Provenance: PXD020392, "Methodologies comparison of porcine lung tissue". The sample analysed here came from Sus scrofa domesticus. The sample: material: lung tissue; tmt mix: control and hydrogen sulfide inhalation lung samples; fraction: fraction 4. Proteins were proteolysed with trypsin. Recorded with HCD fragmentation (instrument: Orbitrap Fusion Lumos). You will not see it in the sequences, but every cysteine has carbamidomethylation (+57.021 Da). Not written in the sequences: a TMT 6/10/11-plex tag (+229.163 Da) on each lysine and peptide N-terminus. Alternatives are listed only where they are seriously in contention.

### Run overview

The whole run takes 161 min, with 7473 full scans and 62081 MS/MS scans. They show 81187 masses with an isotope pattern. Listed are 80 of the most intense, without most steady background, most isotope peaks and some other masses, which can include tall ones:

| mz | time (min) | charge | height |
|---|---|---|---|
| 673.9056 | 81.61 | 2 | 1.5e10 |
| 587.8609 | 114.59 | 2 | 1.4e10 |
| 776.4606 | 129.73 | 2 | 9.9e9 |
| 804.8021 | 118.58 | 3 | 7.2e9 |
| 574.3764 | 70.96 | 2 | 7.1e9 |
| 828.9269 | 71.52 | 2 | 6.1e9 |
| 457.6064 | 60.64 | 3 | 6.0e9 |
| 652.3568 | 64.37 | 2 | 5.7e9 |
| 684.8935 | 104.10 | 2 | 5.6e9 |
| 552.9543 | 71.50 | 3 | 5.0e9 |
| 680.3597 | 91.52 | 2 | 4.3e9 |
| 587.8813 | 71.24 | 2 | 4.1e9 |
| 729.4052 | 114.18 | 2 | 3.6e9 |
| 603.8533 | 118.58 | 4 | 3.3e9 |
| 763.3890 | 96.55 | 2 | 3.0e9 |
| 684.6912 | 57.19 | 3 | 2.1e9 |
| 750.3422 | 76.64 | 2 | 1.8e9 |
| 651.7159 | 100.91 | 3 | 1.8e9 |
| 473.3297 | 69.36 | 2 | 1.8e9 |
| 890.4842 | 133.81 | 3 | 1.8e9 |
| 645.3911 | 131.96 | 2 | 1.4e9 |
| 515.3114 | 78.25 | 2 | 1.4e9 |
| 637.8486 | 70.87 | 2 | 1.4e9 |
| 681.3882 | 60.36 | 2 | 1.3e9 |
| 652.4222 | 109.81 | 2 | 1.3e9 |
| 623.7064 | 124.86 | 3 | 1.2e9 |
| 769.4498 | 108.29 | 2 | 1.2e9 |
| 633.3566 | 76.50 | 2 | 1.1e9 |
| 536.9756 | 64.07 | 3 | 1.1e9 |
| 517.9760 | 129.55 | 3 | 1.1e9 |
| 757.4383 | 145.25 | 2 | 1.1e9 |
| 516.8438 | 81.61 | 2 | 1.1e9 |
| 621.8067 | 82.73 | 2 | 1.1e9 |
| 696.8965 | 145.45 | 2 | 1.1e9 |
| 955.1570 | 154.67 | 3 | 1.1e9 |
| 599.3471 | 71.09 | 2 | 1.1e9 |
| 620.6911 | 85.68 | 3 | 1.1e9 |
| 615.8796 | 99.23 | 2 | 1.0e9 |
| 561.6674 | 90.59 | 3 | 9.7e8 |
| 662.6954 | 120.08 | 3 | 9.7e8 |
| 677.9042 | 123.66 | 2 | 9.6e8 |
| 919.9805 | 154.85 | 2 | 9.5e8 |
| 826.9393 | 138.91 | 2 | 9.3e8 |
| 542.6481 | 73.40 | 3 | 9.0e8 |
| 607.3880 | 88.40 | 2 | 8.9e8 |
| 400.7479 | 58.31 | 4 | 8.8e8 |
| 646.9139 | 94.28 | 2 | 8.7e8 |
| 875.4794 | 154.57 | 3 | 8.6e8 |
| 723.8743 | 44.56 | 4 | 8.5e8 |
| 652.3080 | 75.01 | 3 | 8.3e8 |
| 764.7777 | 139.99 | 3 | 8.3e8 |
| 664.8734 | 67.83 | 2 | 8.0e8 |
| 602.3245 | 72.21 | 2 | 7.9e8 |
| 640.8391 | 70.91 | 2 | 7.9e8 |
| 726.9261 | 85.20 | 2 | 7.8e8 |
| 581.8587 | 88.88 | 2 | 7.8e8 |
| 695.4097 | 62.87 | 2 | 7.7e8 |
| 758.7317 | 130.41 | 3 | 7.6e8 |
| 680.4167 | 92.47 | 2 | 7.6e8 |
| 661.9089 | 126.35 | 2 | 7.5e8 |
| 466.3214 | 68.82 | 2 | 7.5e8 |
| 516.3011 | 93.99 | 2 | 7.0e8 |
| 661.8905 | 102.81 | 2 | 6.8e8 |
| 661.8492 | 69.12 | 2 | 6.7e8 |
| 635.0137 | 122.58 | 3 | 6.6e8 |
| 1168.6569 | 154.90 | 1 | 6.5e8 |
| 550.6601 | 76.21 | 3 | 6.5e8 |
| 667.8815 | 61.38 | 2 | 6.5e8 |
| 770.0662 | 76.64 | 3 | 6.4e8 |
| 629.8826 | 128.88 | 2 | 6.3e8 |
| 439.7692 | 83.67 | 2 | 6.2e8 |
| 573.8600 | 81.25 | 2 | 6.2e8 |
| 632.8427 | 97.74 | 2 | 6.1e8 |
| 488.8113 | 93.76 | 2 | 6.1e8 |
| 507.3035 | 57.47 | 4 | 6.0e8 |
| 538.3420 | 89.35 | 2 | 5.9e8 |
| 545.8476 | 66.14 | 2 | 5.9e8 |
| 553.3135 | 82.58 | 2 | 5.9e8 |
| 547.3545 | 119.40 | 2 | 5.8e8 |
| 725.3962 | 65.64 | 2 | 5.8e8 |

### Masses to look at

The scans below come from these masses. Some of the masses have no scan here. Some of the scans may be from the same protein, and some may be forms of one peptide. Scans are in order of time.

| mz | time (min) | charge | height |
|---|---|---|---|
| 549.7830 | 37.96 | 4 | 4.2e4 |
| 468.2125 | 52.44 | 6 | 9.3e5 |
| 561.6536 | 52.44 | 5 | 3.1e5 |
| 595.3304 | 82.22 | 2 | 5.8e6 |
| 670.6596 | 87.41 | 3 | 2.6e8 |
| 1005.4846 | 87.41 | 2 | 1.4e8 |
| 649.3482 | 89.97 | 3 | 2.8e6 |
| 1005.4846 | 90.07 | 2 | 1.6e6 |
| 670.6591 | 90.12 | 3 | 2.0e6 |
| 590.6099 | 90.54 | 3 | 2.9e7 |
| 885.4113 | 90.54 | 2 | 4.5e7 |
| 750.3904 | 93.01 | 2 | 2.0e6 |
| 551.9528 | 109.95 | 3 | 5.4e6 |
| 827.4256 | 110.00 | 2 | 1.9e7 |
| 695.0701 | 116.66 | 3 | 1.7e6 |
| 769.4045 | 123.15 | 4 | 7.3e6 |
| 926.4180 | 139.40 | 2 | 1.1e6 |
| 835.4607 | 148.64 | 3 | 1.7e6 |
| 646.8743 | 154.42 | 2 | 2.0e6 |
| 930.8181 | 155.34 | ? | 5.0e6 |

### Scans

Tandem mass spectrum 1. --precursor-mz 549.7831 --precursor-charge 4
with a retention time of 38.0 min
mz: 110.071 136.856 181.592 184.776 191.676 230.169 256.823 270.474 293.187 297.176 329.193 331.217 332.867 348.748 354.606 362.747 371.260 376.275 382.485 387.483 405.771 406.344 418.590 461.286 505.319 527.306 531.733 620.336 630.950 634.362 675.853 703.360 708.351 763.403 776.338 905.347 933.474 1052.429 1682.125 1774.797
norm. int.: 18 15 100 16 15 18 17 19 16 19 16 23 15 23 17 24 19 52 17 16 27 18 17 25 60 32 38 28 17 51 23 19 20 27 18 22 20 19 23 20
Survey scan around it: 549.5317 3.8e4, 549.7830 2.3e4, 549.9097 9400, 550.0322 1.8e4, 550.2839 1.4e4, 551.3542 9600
Sequence: unassigned

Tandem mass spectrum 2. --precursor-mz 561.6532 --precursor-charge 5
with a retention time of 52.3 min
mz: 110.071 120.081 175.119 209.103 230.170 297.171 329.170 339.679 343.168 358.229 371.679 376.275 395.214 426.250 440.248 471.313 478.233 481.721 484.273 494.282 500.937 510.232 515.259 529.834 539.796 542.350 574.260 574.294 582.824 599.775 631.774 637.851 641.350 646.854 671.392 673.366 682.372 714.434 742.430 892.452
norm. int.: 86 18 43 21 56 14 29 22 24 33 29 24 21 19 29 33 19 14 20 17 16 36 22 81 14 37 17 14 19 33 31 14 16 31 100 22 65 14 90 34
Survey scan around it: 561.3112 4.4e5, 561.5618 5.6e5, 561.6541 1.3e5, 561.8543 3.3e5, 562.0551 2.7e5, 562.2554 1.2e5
Sequence: GM[Oxidation]GGHGYGGAGDASSGFHGGHFVHM[Oxidation]R 0.90
From: Heterogeneous nuclear ribonucleoprotein H3 (HNRNPH3, A0A8D0TT39)
Peak identities: 110.071 -> imm. H; 120.081 -> imm. F; 175.119 -> y(1); 230.170 -> tag ion; 343.168 -> b(5) 2+; 371.679 -> b(6) 2+; 395.214 -> y(3)-CH4SO; 481.721 -> b(8) 2+; 484.273 -> b(4)-CH4SO; 494.282 -> y(4)-CH4SO; 510.232 -> b(9) 2+; 574.260 -> b(11) 2+; 631.774 -> b(12) 2+; 641.350 -> y(5)-CH4SO; 892.452 -> y(8)-CH4SO

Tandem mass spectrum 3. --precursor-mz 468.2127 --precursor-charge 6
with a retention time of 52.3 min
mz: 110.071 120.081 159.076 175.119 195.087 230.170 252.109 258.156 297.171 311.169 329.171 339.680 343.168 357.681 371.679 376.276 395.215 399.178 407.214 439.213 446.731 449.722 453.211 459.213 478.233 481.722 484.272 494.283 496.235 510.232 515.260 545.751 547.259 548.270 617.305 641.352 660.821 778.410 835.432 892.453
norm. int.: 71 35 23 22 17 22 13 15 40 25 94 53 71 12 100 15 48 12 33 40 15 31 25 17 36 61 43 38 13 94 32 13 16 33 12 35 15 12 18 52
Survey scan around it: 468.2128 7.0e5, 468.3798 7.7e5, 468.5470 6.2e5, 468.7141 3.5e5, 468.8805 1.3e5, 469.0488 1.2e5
Same neutral mass as scan 2, in a different charge state and at about the same time. The peaks in common include that scan's b(5) 2+, b(6) 2+, b(8) 2+, b(9) 2+ and y(1).
Sequence: GM[Oxidation]GGHGYGGAGDASSGFHGGHFVHM[Oxidation]R 0.90
From: Heterogeneous nuclear ribonucleoprotein H3 (HNRNPH3, A0A8D0TT39)
Peak identities: 110.071 -> imm. H; 120.081 -> imm. F; 159.076 -> internal-AS; 175.119 -> y(1); 195.087 -> internal-GH; 230.170 -> tag ion; 252.109 -> internal-GGH; 258.156 -> y(2)-CH4SO; 343.168 -> b(5) 2+; 371.679 -> b(6) 2+; 395.215 -> y(3)-CH4SO; 399.178 -> internal-GFHG; 453.211 -> b(7) 2+; 459.213 -> y(3); 481.722 -> b(8) 2+; 484.272 -> b(4)-CH4SO; 494.283 -> y(4)-CH4SO; 510.232 -> b(9) 2+; 515.260 -> y(9)-CH4SO 2+; 545.751 -> b(10) 2+; 547.259 -> y(9) 2+; 548.270 -> b(4); 641.352 -> y(5)-CH4SO; 778.410 -> y(6)-CH4SO; 835.432 -> y(7)-CH4SO; 892.453 -> y(8)-CH4SO

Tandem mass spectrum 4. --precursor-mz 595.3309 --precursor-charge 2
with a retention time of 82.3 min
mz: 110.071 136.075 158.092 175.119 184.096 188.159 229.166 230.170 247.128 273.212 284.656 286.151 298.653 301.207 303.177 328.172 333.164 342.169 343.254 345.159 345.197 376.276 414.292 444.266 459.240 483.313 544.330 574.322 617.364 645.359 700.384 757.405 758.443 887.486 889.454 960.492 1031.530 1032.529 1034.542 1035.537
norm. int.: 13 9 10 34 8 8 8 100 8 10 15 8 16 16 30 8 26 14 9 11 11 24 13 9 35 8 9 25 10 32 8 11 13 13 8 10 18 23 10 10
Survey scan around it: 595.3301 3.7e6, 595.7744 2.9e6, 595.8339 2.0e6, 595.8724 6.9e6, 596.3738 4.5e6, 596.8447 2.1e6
Sequence: ALCALEQR 0.99
From: Elongation factor Tu (A0A4X1UAP2)
Peak identities: 158.092 -> y(1)-NH3; 175.119 -> y(1); 230.170 -> tag ion; 273.212 -> a(1); 286.151 -> y(2)-NH3; 301.207 -> b(1); 303.177 -> y(2); 345.159 -> internal-LCA; 414.292 -> b(2); 574.322 -> b(3); 617.364 -> a(4); 645.359 -> b(4); 758.443 -> b(5); 887.486 -> b(6); 889.454 -> y(7)

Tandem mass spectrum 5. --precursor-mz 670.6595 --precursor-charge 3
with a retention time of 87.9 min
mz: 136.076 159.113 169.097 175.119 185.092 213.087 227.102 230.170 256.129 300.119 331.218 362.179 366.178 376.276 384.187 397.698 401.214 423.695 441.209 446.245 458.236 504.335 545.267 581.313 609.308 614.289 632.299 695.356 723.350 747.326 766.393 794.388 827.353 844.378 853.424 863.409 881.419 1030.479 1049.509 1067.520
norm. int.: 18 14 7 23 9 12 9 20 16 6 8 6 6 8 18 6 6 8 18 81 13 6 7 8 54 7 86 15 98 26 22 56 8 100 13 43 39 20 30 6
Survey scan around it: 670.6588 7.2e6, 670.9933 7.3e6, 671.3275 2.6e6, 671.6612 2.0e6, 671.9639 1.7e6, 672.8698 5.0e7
Sequence: TDYNASVSVPDSSGPER 0.99
From: Heterogeneous nuclear ribonucleoprotein K (HNRNPK, A0A8D0RY22)
Peak identities: 136.076 -> imm. Y; 175.119 -> y(1); 185.092 -> internal-PD-CO; 213.087 -> internal-PD; 227.102 -> internal-PE; 230.170 -> tag ion; 300.119 -> internal-PDS; 331.218 -> b(1); 384.187 -> y(3)-NH3; 401.214 -> y(3); 441.209 -> y(4)-NH3; 446.245 -> b(2); 458.236 -> y(4); 545.267 -> y(5); 581.313 -> a(3); 609.308 -> b(3); 614.289 -> y(6)-H2O; 632.299 -> y(6); 695.356 -> a(4); 723.350 -> b(4); 747.326 -> y(7); 766.393 -> a(5); 794.388 -> b(5); 827.353 -> y(8)-NH3; 844.378 -> y(8); 853.424 -> a(6); 863.409 -> b(6)-H2O; 881.419 -> b(6); 1030.479 -> y(10); 1049.509 -> b(8)-H2O; 1067.520 -> b(8)

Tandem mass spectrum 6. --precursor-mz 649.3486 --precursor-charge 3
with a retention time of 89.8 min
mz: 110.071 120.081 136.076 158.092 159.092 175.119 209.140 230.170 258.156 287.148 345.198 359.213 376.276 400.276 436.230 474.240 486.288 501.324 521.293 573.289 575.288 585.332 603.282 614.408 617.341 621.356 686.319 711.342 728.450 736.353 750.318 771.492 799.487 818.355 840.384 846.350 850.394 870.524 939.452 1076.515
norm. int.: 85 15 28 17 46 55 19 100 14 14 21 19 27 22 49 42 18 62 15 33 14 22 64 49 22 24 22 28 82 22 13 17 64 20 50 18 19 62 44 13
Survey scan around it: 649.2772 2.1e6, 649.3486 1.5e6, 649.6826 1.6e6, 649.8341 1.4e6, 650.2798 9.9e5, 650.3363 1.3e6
Sequence: GITINAAHVEYSTANR 0.99
From: Elongation factor Tu (A0A4X1UAP2)
Peak identities: 110.071 -> imm. H; 136.076 -> imm. Y; 158.092 -> y(1)-NH3; 175.119 -> y(1); 230.170 -> tag ion; 400.276 -> b(2); 501.324 -> b(3); 614.408 -> b(4); 711.342 -> y(6); 728.450 -> b(5); 771.492 -> a(6); 799.487 -> b(6); 840.384 -> y(7); 870.524 -> b(7); 939.452 -> y(8); 1076.515 -> y(9)
Another precursor seems to contribute: EDEM[Oxidation]CWNYHGGFR (3+), giving 436.230 -> y(4); 474.240 -> b(2); 573.289 -> y(5); 603.282 -> b(3); 736.353 -> y(6); 750.318 -> b(4); 850.394 -> y(7)

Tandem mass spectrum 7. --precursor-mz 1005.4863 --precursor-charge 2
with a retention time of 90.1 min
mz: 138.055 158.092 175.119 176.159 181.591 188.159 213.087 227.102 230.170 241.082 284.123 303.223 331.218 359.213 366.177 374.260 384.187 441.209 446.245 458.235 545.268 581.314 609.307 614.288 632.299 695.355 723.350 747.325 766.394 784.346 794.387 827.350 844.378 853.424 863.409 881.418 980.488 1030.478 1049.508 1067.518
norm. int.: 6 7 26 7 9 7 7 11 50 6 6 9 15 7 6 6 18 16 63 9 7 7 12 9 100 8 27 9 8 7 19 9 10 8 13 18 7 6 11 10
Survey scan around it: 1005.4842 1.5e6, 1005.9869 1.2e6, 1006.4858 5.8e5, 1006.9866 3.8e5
Same neutral mass as scan 5, in a different charge state, but 2 min later. The peaks in common include that scan's b(8), y(1), y(4), y(5), y(6), y(7), y(8) and y(10).
Sequence: TDYNASVSVPDSSGPER 0.99
From: Heterogeneous nuclear ribonucleoprotein K (HNRNPK, A0A8D0RY22)
Peak identities: 158.092 -> y(1)-NH3; 175.119 -> y(1); 213.087 -> internal-PD; 227.102 -> internal-PE; 230.170 -> tag ion; 284.123 -> internal-GPE; 303.223 -> a(1); 331.218 -> b(1); 384.187 -> y(3)-NH3; 441.209 -> y(4)-NH3; 446.245 -> b(2); 458.235 -> y(4); 545.268 -> y(5); 581.314 -> a(3); 609.307 -> b(3); 614.288 -> y(6)-H2O; 632.299 -> y(6); 695.355 -> a(4); 723.350 -> b(4); 747.325 -> y(7); 766.394 -> a(5); 794.387 -> b(5); 827.350 -> y(8)-NH3; 844.378 -> y(8); 853.424 -> a(6); 863.409 -> b(6)-H2O; 881.418 -> b(6); 980.488 -> b(7); 1030.478 -> y(10); 1049.508 -> b(8)-H2O; 1067.518 -> b(8)

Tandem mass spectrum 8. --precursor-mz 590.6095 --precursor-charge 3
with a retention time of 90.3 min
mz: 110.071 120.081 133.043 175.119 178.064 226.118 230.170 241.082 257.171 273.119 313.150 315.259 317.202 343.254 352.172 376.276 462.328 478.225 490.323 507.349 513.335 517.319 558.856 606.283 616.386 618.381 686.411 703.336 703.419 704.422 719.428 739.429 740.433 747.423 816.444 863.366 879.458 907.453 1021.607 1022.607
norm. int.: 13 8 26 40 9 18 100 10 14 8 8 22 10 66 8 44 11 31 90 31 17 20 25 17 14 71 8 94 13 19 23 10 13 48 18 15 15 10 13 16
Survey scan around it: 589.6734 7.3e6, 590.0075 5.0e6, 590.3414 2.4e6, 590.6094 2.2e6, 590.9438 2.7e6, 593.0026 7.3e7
Sequence: LFQECCPQSTDR 0.99
From: Heterogeneous nuclear ribonucleoprotein K (HNRNPK, A0A8D0RY22)
Peak identities: 120.081 -> imm. F; 133.043 -> imm. C(cam); 175.119 -> y(1); 226.118 -> internal-PQ; 230.170 -> tag ion; 273.119 -> y(2)-NH3; 313.150 -> internal-PQS; 315.259 -> a(1); 343.254 -> b(1); 352.172 -> y(6) 2+; 462.328 -> a(2); 478.225 -> y(4); 490.323 -> b(2); 606.283 -> y(5); 618.381 -> b(3); 703.336 -> y(6); 719.428 -> a(4); 747.423 -> b(4); 863.366 -> y(7); 879.458 -> a(5); 907.453 -> b(5)
Another precursor seems to contribute: SVTVSPLDPEHK (3+), giving 376.276 -> y(1); 513.335 -> y(2); 517.319 -> b(3); 616.386 -> b(4); 703.419 -> b(5); 739.429 -> y(4)

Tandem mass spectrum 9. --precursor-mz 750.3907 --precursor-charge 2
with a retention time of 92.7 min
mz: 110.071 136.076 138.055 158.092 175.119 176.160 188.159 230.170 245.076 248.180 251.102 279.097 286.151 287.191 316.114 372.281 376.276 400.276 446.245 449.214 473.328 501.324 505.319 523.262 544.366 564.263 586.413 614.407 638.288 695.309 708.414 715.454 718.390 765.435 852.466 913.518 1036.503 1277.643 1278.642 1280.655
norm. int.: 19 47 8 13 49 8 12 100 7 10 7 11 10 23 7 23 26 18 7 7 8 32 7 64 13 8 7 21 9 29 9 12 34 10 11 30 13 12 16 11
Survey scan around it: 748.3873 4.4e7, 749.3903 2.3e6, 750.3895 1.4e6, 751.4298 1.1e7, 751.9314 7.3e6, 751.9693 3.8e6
Sequence: GITLTM[Oxidation]DYQGR 0.95
From: Heterogeneous nuclear ribonucleoprotein H3 (HNRNPH3, A0A8D0TT39)
Peak identities: 136.076 -> imm. Y; 158.092 -> y(1)-NH3; 175.119 -> y(1); 230.170 -> tag ion; 251.102 -> internal-DY-CO; 279.097 -> internal-DY; 287.191 -> b(1); 372.281 -> a(2); 400.276 -> b(2); 473.328 -> a(3); 501.324 -> b(3); 523.262 -> y(4); 586.413 -> a(4); 614.407 -> b(4); 638.288 -> y(5); 715.454 -> b(5); 718.390 -> precursor-CH4SO 2+; 913.518 -> b(7)-CH4SO; 1036.503 -> y(9)-CH4SO

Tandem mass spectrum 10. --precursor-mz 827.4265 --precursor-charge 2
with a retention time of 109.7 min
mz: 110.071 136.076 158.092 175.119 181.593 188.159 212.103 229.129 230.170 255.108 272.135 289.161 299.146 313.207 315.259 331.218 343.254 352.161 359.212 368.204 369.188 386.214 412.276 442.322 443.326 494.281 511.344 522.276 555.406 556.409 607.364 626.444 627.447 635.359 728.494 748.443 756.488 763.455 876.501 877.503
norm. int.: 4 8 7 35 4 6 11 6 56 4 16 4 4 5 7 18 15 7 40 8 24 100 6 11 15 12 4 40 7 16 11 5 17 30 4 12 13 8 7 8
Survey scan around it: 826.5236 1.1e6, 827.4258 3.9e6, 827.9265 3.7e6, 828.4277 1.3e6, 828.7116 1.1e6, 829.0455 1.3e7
Sequence: EYLLQYNDPNR 0.99
From: NADH dehydrogenase [ubiquinone] 1 beta subcomplex subunit 4 (NDUFB4, A0A8D1I4J9)
Peak identities: 136.076 -> imm. Y; 158.092 -> y(1)-NH3; 175.119 -> y(1); 212.103 -> internal-PN; 230.170 -> tag ion; 272.135 -> y(2)-NH3; 289.161 -> y(2); 331.218 -> a(1); 359.212 -> b(1); 368.204 -> y(3)-H2O; 369.188 -> y(3)-NH3; 386.214 -> y(3); 494.281 -> a(2); 522.276 -> b(2); 607.364 -> a(3); 635.359 -> b(3); 748.443 -> b(4); 876.501 -> b(5); 877.503 -> b(5) isotope

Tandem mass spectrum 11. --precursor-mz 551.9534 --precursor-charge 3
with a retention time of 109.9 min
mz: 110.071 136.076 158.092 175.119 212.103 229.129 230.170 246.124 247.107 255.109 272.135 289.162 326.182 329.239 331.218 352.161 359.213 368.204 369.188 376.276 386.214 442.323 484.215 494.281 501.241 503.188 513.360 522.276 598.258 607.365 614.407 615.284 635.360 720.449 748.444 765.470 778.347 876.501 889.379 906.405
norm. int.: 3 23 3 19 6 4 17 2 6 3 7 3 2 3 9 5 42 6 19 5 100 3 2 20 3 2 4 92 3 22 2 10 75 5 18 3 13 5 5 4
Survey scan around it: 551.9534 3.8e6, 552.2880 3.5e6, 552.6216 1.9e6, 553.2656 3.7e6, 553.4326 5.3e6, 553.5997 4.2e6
The same neutral mass as scan 10, at another charge and at about the same time. The peaks in common include scan 10's b(1), b(2), b(3), b(4), b(5), y(1), y(2) and y(3).
Sequence: EYLLQYNDPNR 0.99
From: NADH dehydrogenase [ubiquinone] 1 beta subcomplex subunit 4 (NDUFB4, A0A8D1I4J9)
Peak identities: 136.076 -> imm. Y; 158.092 -> y(1)-NH3; 175.119 -> y(1); 212.103 -> internal-PN; 230.170 -> tag ion; 272.135 -> y(2)-NH3; 289.162 -> y(2); 331.218 -> a(1); 359.213 -> b(1); 368.204 -> y(3)-H2O; 369.188 -> y(3)-NH3; 386.214 -> y(3); 484.215 -> y(4)-NH3; 494.281 -> a(2); 501.241 -> y(4); 522.276 -> b(2); 598.258 -> y(5)-NH3; 607.365 -> a(3); 615.284 -> y(5); 635.360 -> b(3); 720.449 -> a(4); 748.444 -> b(4); 778.347 -> y(6); 876.501 -> b(5); 889.379 -> y(7)-NH3; 906.405 -> y(7)

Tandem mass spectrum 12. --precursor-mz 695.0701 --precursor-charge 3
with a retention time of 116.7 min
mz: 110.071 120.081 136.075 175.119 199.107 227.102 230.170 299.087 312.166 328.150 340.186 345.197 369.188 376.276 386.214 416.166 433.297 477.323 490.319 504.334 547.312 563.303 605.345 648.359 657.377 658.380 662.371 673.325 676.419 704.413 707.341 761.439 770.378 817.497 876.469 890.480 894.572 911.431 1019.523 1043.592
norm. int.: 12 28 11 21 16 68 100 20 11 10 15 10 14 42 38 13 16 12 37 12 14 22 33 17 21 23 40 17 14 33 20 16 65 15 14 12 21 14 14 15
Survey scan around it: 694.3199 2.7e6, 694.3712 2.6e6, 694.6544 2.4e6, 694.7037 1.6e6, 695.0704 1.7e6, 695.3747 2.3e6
Sequence: DFAVVEEVAPAKPPR 0.99
From: WD repeat-containing protein 44 (WDR44, A0A480TKL8)
Peak identities: 120.081 -> imm. F; 175.119 -> y(1); 230.170 -> tag ion; 345.197 -> b(1); 563.303 -> b(3); 662.371 -> b(4); 761.439 -> b(5); 890.480 -> b(6); 894.572 -> y(6); 1019.523 -> b(7)

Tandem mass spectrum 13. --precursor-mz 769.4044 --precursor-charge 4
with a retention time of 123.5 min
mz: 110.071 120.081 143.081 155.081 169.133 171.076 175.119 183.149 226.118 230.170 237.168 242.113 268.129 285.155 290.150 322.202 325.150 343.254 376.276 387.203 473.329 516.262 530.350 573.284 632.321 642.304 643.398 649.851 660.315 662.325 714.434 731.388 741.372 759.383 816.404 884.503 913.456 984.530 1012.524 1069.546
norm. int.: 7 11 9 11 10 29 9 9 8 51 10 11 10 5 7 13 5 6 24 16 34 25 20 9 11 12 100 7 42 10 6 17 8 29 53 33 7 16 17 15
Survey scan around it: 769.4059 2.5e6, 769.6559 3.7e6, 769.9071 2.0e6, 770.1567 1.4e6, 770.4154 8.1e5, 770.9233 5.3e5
Sequence: not identified

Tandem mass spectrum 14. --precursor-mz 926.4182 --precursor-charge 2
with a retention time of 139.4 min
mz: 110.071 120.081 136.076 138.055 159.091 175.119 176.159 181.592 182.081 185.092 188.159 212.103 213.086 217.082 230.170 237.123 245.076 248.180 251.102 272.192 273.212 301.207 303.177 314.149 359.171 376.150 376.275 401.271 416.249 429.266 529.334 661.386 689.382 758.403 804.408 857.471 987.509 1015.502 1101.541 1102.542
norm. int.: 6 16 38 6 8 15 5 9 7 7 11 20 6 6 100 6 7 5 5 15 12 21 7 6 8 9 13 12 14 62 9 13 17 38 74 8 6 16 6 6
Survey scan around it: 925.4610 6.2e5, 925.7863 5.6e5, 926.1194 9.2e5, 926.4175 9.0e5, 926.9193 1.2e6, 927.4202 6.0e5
Sequence: AQPYDPNFYDETY 0.99
From: Heterogeneous nuclear ribonucleoprotein K (HNRNPK, A0A8D0RY22)
Peak identities: 120.081 -> imm. F; 136.076 -> imm. Y; 182.081 -> y(1); 185.092 -> internal-DP-CO; 212.103 -> internal-PN; 213.086 -> internal-DP; 217.082 -> internal-DE-CO; 230.170 -> tag ion; 245.076 -> internal-DE; 273.212 -> a(1); 301.207 -> b(1); 359.171 -> internal-PNF; 376.150 -> internal-PYD; 401.271 -> a(2); 429.266 -> b(2); 661.386 -> a(4); 689.382 -> b(4); 804.408 -> b(5); 987.509 -> a(7); 1015.502 -> b(7)

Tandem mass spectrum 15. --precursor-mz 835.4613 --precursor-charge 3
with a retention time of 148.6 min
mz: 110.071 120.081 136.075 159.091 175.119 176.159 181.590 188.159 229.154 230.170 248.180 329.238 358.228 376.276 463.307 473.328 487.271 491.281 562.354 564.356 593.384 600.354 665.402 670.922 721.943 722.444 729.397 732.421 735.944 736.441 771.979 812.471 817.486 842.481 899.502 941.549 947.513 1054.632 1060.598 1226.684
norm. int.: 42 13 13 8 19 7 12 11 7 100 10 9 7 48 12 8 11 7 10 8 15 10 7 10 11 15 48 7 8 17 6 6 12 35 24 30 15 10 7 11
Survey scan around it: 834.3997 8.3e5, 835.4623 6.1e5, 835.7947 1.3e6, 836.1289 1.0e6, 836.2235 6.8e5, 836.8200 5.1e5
Sequence: QELEIVIGDEHISFTTSK 0.99
From: Mago homolog B, exon junction complex subunit (MAGOHB, A0A4X1V2Y4)
Peak identities: 110.071 -> imm. H; 120.081 -> imm. F; 230.170 -> tag ion; 358.228 -> b(1); 376.276 -> y(1); 463.307 -> y(2); 487.271 -> b(2); 564.356 -> y(3); 600.354 -> b(3); 665.402 -> y(4); 729.397 -> b(4); 812.471 -> y(5); 842.481 -> b(5); 899.502 -> y(6); 941.549 -> b(6); 1054.632 -> b(7); 1226.684 -> b(9)

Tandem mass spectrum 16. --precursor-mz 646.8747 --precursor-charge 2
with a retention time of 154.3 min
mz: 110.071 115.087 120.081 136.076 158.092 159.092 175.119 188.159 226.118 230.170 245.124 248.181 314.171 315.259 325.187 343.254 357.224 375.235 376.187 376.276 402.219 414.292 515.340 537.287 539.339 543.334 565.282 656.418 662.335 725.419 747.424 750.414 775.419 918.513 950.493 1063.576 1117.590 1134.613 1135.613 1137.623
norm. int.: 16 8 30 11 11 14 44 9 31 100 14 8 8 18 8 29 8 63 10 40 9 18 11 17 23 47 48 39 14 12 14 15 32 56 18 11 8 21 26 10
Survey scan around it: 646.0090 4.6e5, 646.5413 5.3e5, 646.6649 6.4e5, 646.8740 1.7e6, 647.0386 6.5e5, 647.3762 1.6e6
Sequence: LAELFDLSR 0.99
From: Kelch-like protein 22 (KLHL22, A0A8D1YUY4)
Peak identities: 120.081 -> imm. F; 158.092 -> y(1)-NH3; 175.119 -> y(1); 230.170 -> tag ion; 245.124 -> y(2)-NH3; 314.171 -> internal-AEL; 315.259 -> a(1); 343.254 -> b(1); 357.224 -> y(3)-H2O; 375.235 -> y(3); 376.187 -> internal-LFD; 414.292 -> b(2); 515.340 -> a(3); 543.334 -> b(3); 656.418 -> b(4); 750.414 -> y(6); 918.513 -> b(6); 950.493 -> y(8)

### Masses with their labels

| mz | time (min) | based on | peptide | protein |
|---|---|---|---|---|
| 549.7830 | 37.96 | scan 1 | unknown | - |
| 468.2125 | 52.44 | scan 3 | GM[Oxidation]GGHGYGGAGDASSGFHGGHFVHM[Oxidation]R | HNRNPH3 |
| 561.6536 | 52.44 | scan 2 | GM[Oxidation]GGHGYGGAGDASSGFHGGHFVHM[Oxidation]R | HNRNPH3 |
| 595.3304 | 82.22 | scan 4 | ALCALEQR | Elongation factor Tu (A0A4X1UAP2) |
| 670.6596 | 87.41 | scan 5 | TDYNASVSVPDSSGPER | HNRNPK |
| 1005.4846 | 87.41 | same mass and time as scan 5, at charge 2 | TDYNASVSVPDSSGPER | HNRNPK |
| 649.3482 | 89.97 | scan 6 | GITINAAHVEYSTANR | Elongation factor Tu (A0A4X1UAP2) |
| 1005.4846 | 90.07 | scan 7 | TDYNASVSVPDSSGPER | HNRNPK |
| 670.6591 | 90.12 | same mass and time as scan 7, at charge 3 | TDYNASVSVPDSSGPER | HNRNPK |
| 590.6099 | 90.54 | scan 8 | LFQECCPQSTDR | HNRNPK |
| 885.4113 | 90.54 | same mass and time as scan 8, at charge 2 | LFQECCPQSTDR | HNRNPK |
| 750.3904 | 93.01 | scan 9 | GITLTM[Oxidation]DYQGR | HNRNPH3 |
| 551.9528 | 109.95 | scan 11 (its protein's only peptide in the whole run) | EYLLQYNDPNR | NDUFB4 (rests on one peptide) |
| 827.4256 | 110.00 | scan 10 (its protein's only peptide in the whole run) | EYLLQYNDPNR | NDUFB4 (rests on one peptide) |
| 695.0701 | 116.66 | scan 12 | DFAVVEEVAPAKPPR | WDR44 |
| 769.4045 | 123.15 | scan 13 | unknown | - |
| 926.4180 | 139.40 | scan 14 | AQPYDPNFYDETY | HNRNPK |
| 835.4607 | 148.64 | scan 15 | QELEIVIGDEHISFTTSK | MAGOHB |
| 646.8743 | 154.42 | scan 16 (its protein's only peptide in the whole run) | LAELFDLSR | KLHL22 (rests on one peptide) |
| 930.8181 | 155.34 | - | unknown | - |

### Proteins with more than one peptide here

- Scans 2, 3 and 9: 2 peptides of Heterogeneous nuclear ribonucleoprotein H3 (HNRNPH3, A0A8D0TT39). These scans cover residues 45-55 and 175-200 of its 346 residues.
- Scans 4 and 6: 2 peptides of Elongation factor Tu (A0A4X1UAP2). These scans cover residues 228-243 and 343-350 of its 575 residues.
- Scans 5, 7, 8 and 14: 3 peptides of Heterogeneous nuclear ribonucleoprotein K (HNRNPK, A0A8D0RY22). These scans cover residues 70-86, 180-191 and 222-234 of its 464 residues.